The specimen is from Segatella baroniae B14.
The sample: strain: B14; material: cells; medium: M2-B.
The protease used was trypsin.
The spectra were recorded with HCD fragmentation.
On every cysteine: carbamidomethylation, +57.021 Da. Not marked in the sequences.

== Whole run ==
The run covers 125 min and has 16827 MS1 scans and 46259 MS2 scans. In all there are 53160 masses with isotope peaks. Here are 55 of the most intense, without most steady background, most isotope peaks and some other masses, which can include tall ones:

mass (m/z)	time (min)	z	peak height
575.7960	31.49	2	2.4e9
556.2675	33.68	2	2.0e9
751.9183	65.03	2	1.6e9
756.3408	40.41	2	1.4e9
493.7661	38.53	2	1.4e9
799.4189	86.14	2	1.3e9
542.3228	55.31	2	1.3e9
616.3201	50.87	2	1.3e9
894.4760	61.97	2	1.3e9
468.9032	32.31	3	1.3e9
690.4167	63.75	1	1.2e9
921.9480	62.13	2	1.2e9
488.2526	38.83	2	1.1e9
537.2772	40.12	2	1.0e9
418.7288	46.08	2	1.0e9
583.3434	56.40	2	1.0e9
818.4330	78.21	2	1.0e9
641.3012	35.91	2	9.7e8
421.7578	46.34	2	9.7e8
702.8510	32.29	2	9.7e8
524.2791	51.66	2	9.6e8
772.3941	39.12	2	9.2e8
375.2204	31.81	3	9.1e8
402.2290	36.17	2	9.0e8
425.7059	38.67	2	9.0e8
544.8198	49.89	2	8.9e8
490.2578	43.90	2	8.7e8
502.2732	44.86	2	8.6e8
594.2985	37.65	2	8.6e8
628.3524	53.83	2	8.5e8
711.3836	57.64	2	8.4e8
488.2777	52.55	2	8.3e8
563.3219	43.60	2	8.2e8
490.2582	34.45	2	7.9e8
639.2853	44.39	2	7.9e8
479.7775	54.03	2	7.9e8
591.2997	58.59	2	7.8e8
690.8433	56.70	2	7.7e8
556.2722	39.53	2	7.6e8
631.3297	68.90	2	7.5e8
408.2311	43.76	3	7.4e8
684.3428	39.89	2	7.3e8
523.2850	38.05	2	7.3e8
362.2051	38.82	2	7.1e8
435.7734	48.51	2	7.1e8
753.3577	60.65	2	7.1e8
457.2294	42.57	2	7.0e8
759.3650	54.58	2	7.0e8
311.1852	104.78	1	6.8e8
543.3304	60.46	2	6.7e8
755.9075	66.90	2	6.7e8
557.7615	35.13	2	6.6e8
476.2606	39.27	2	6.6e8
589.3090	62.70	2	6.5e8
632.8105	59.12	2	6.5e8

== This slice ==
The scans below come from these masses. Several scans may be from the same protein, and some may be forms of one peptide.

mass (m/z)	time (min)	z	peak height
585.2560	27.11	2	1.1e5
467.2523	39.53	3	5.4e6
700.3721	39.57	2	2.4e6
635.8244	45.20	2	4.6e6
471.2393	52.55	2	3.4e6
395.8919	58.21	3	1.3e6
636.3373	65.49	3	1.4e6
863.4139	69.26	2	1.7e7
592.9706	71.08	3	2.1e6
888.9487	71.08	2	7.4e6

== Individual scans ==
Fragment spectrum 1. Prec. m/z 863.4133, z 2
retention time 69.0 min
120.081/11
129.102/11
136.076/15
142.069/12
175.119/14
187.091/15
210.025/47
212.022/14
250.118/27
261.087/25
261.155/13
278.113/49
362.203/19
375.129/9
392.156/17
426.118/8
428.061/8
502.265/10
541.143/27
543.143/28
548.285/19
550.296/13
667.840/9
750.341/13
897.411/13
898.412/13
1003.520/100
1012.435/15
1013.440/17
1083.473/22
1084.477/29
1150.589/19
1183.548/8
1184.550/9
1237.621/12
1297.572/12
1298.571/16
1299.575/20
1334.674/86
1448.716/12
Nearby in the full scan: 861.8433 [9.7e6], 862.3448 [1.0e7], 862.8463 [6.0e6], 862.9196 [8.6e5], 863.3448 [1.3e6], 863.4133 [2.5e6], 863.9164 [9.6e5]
ID: NYNPSFPQEVFIDR, 99%
Identified fragments:
120.081,immonium F
136.076,immonium Y
175.119,y1
250.118,a2
261.087,b2-NH3
278.113,b2
375.129,b3-NH3
392.156,b3
502.265,y8++
550.296,y4
667.840,y11++
1003.520,y8
1150.589,y9
1237.621,y10
1334.674,y11
1448.716,y12

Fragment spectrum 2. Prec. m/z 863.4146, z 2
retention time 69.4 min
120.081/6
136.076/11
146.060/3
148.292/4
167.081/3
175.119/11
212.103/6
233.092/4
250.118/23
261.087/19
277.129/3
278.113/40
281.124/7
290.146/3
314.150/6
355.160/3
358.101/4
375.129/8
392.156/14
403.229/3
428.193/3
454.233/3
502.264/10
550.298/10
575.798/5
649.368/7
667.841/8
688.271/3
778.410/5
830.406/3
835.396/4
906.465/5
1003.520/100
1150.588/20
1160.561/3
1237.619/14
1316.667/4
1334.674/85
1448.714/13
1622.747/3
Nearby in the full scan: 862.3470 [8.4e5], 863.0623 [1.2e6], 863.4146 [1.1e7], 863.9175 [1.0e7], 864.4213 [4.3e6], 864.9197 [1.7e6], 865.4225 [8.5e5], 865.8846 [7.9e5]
The same precursor as scan 1 and at about the same time. Shared peaks include that scan's y4, y8, y8++, y9, y10, y11, y11++ and y12.
ID: NYNPSFPQEVFIDR, 99%
Identified fragments:
120.081,immonium F
136.076,immonium Y
175.119,y1
212.103,int(NP)
250.118,a2
261.087,b2-NH3
278.113,b2
290.146,y2
355.160,int(PQE)
375.129,b3-NH3
392.156,b3
403.229,y3
454.233,int(PQEV)
502.264,y8++
550.298,y4
575.798,y9++
649.368,y5
667.841,y11++
778.410,y6
906.465,y7
1003.520,y8
1150.588,y9
1237.619,y10
1316.667,y11-H2O
1334.674,y11
1448.714,y12

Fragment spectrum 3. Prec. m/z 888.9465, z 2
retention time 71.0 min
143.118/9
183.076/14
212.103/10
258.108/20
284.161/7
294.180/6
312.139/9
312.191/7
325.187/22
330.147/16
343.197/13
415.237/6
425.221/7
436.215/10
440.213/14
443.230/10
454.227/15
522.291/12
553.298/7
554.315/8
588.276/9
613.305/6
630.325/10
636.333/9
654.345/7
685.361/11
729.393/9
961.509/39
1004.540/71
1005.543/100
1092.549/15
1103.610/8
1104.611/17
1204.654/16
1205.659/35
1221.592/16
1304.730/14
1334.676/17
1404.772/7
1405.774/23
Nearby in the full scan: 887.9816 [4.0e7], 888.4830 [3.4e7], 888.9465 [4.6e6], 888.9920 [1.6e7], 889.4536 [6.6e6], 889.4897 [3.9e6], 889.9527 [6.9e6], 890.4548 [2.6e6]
ID: MPTIIEMPYNNVVQK, 90%
Identified fragments:
294.180,int(PTI-H2O)
312.139,b3-H2O
312.191,int(PTI)
330.147,b3
415.237,a4
425.221,b4-H2O
443.230,b4
554.315,int(PTIIE)
588.276,int(PYNNV)
685.361,b6
961.509,y8
1092.549,y9
1221.592,y10
1334.676,y11
Probably co-isolated: EAGITVTVPGNTLFVEK/2 at m/z 887.98, with b3 258.108, y4 522.291, y9 1004.540, y10 1103.610, y11 1204.654, y13 1404.772

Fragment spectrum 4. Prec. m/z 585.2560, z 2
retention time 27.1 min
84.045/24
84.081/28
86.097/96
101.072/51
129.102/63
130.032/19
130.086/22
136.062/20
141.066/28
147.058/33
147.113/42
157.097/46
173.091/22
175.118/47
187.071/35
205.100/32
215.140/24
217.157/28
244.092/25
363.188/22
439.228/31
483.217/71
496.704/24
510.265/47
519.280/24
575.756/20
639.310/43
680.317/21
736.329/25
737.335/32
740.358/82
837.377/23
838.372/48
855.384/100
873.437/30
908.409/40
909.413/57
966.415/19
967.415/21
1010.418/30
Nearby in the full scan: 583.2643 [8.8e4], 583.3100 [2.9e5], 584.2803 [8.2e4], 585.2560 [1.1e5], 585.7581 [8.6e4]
ID: ADQDTEATYR, 99%
Identified fragments:
84.045,immonium E-H2O
101.072,immonium Q
175.118,y1
187.071,b2
439.228,y3
483.217,y8-H2O++
510.265,y4
639.310,y5
740.358,y6
837.377,y7-H2O
855.384,y7
966.415,y8-NH3
967.415,y8-NH3 isotope

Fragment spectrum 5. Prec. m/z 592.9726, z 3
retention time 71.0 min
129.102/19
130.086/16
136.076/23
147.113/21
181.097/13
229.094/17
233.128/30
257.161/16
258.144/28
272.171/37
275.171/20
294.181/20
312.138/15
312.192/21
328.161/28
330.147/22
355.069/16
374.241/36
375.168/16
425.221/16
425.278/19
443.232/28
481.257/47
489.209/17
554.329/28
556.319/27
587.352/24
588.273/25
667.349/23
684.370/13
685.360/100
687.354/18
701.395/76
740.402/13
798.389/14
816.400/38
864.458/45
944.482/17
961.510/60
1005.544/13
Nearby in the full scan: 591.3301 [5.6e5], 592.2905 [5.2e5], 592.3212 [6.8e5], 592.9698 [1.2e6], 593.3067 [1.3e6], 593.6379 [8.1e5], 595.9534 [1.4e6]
Same neutral mass as scan 3, in a different charge state and at about the same time. The peaks in common include scan 3's b3, b4, b6 and y8.
ID: MPTIIEMPYNNVVQK, 98%
Identified fragments:
129.102,y1-H2O
130.086,y1-NH3
136.076,immonium Y
147.113,y1
229.094,int(NN)
257.161,y2-H2O
258.144,y2-NH3
275.171,y2
294.181,y5++
312.138,b3-H2O
312.192,int(PTI)
328.161,int(NNV)
330.147,b3
374.241,y3
375.168,int(PYN)
425.221,b4-H2O
425.278,int(PTII)
443.232,b4
481.257,y8++
489.209,int(PYNN)
556.319,b5
587.352,y5
667.349,b6-H2O
684.370,y6-NH3
685.360,b6
701.395,y6
798.389,b7-H2O
816.400,b7
864.458,y7
944.482,y8-NH3
961.510,y8

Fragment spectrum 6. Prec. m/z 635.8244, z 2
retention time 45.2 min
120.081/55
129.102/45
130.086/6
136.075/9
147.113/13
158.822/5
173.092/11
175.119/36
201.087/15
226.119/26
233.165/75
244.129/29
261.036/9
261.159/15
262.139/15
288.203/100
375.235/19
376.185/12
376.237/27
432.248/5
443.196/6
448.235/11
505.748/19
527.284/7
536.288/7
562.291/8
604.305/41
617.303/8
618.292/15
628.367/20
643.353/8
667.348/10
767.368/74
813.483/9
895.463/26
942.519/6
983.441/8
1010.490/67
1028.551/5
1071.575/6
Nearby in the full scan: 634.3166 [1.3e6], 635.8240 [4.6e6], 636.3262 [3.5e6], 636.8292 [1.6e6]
ID: FIDKYSNDLR, 99%
Identified fragments:
120.081,immonium F
136.075,immonium Y
175.119,y1
233.165,a2
244.129,int(DK)
261.159,b2
288.203,y2
376.185,b3
448.235,y7++
505.748,y8++
562.291,y9++
604.305,y5
667.348,b5
767.368,y6
895.463,y7
983.441,b8
1010.490,y8

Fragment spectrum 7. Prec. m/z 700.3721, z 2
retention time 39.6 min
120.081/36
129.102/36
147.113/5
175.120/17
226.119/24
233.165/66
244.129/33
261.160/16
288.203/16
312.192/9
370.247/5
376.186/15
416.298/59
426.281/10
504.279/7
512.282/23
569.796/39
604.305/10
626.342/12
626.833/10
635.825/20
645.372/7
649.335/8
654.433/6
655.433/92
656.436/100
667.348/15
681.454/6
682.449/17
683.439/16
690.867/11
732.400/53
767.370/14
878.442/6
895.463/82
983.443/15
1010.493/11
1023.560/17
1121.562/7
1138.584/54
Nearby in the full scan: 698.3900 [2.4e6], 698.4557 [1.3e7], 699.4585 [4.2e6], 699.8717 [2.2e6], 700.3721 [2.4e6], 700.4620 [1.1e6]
ID: FIDKYSNDLRK with an M+1 precursor, 99%
Identified fragments:
120.081,immonium F
129.102,y1-H2O
147.113,y1
233.165,a2
244.129,int(DK)
261.160,b2
376.186,b3
416.298,y3
504.279,b4
512.282,y8++
569.796,y9++
626.342,y10++
645.372,y5
649.335,b5-H2O
667.348,b5
690.867,parent-H2O++
732.400,y6
878.442,y7-NH3
895.463,y7
983.443,b8
1023.560,y8
1121.562,y9-NH3
1138.584,y9

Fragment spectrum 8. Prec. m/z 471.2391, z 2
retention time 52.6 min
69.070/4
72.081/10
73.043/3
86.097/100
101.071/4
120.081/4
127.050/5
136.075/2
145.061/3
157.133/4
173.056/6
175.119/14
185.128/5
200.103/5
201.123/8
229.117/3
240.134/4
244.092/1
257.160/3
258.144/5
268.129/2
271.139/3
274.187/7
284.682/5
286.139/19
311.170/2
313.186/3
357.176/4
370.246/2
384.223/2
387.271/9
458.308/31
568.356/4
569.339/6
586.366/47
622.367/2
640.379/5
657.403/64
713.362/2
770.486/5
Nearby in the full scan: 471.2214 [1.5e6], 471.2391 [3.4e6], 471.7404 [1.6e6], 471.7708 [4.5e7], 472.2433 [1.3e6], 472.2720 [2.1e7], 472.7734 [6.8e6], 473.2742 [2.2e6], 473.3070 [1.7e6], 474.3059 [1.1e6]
ID: VETFNFGK, 60%
Identified fragments:
72.081,immonium V
120.081,immonium F
201.123,a2
229.117,b2
713.362,y6
Probably co-isolated: GDIAQALVR/2 at m/z 471.77, with b2 173.056, y1 175.119, y2 274.187, b3 286.139, b4 357.176, y3 387.271, y4 458.308, y5 586.366, y6 657.403, y7 770.486

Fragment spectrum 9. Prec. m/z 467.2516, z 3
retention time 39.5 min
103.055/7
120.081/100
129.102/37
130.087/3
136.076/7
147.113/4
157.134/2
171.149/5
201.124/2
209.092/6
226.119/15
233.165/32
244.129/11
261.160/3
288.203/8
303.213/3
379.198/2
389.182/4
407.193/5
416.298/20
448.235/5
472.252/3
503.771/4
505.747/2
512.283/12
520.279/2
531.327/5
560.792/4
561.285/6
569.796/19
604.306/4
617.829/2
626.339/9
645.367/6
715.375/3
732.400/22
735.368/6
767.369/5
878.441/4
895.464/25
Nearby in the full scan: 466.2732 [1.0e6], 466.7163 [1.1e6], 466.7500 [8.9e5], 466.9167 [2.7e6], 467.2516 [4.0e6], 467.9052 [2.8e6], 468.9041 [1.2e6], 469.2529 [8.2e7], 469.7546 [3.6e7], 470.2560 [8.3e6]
ID: FIDKYSNDLRK with an M+1 precursor, 99%
Identified fragments:
120.081,immonium F
129.102,y1-H2O
130.087,y1-NH3
136.076,immonium Y
147.113,y1
233.165,a2
244.129,b4-NH3++
261.160,b2
303.213,y2
379.198,int(KYS)
407.193,int(DKY)
416.298,y3
448.235,y7++
503.771,y8-NH3++
512.283,y8++
520.279,int(IDKY)
531.327,y4
560.792,y9-H2O++
561.285,y9-NH3++
569.796,y9++
617.829,y10-NH3++
626.339,y10++
645.367,y5
715.375,y6-NH3
732.400,y6
878.441,y7-NH3
895.464,y7

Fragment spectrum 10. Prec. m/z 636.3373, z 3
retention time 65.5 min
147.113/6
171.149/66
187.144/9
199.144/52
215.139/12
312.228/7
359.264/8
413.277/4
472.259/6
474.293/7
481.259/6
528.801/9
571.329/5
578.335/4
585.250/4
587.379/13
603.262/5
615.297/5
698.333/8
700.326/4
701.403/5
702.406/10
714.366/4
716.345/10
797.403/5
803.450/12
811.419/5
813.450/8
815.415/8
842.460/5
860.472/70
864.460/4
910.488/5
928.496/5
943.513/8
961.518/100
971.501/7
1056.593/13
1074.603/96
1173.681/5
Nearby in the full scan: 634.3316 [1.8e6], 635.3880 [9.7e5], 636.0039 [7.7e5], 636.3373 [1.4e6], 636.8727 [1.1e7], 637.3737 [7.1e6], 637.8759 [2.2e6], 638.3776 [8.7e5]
ID: KMPTIIEMPYNNVVQK with an M+2 precursor, 75%
Identified fragments:
147.113,y1
481.259,y8++
571.329,b5
701.403,y6
702.406,y6 isotope
813.450,b7
864.460,y7
961.518,y8

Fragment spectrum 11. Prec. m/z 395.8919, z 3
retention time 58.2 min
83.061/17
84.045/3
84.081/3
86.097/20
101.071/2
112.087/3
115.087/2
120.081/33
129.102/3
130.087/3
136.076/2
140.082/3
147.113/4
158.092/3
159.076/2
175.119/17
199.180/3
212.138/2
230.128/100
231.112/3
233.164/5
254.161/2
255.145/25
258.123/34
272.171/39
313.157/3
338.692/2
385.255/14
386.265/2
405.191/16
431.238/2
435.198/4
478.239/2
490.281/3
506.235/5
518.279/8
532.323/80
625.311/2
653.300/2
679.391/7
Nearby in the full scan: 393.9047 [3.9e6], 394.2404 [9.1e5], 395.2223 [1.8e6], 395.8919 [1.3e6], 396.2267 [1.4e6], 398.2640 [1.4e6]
ID: LIDAQTIFHK, 60%
Identified fragments:
84.045,immonium Q-NH3
84.081,immonium K-NH3
86.097,immonium L/I
101.071,immonium Q
120.081,immonium F
129.102,y1-H2O
130.087,y1-NH3
147.113,y1
199.180,a2
431.238,y3
625.311,b6-NH3

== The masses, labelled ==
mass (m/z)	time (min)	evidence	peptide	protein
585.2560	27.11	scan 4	ADQDTEATYR	dnaQ
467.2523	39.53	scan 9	FIDKYSNDLRK with an M+1 precursor	Membrane-bound lytic murein transglycosylase D (D8DT56)
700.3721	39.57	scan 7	FIDKYSNDLRK with an M+1 precursor	Membrane-bound lytic murein transglycosylase D (D8DT56)
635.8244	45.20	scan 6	FIDKYSNDLR	Membrane-bound lytic murein transglycosylase D (D8DT56)
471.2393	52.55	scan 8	VETFNFGK (uncertain)	dnaQ, if the peptide is right
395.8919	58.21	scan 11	LIDAQTIFHK (uncertain)	dnaQ, if the peptide is right
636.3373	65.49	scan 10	KMPTIIEMPYNNVVQK with an M+2 precursor (uncertain)	Membrane-bound lytic murein transglycosylase D (D8DT56), if the peptide is right
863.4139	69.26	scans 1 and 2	NYNPSFPQEVFIDR	Membrane-bound lytic murein transglycosylase D (D8DT56)
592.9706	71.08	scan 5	MPTIIEMPYNNVVQK	Membrane-bound lytic murein transglycosylase D (D8DT56)
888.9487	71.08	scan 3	MPTIIEMPYNNVVQK	Membrane-bound lytic murein transglycosylase D (D8DT56)

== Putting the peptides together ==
- Scans 1, 2, 3, 5, 6, 7 and 9: 4 peptides of Membrane-bound lytic murein transglycosylase D (PBR_0735, D8DT56, Segatella baroniae). These scans cover residues 76-89 and 93-118 of its 449 residues. Scan 10 may belong here too.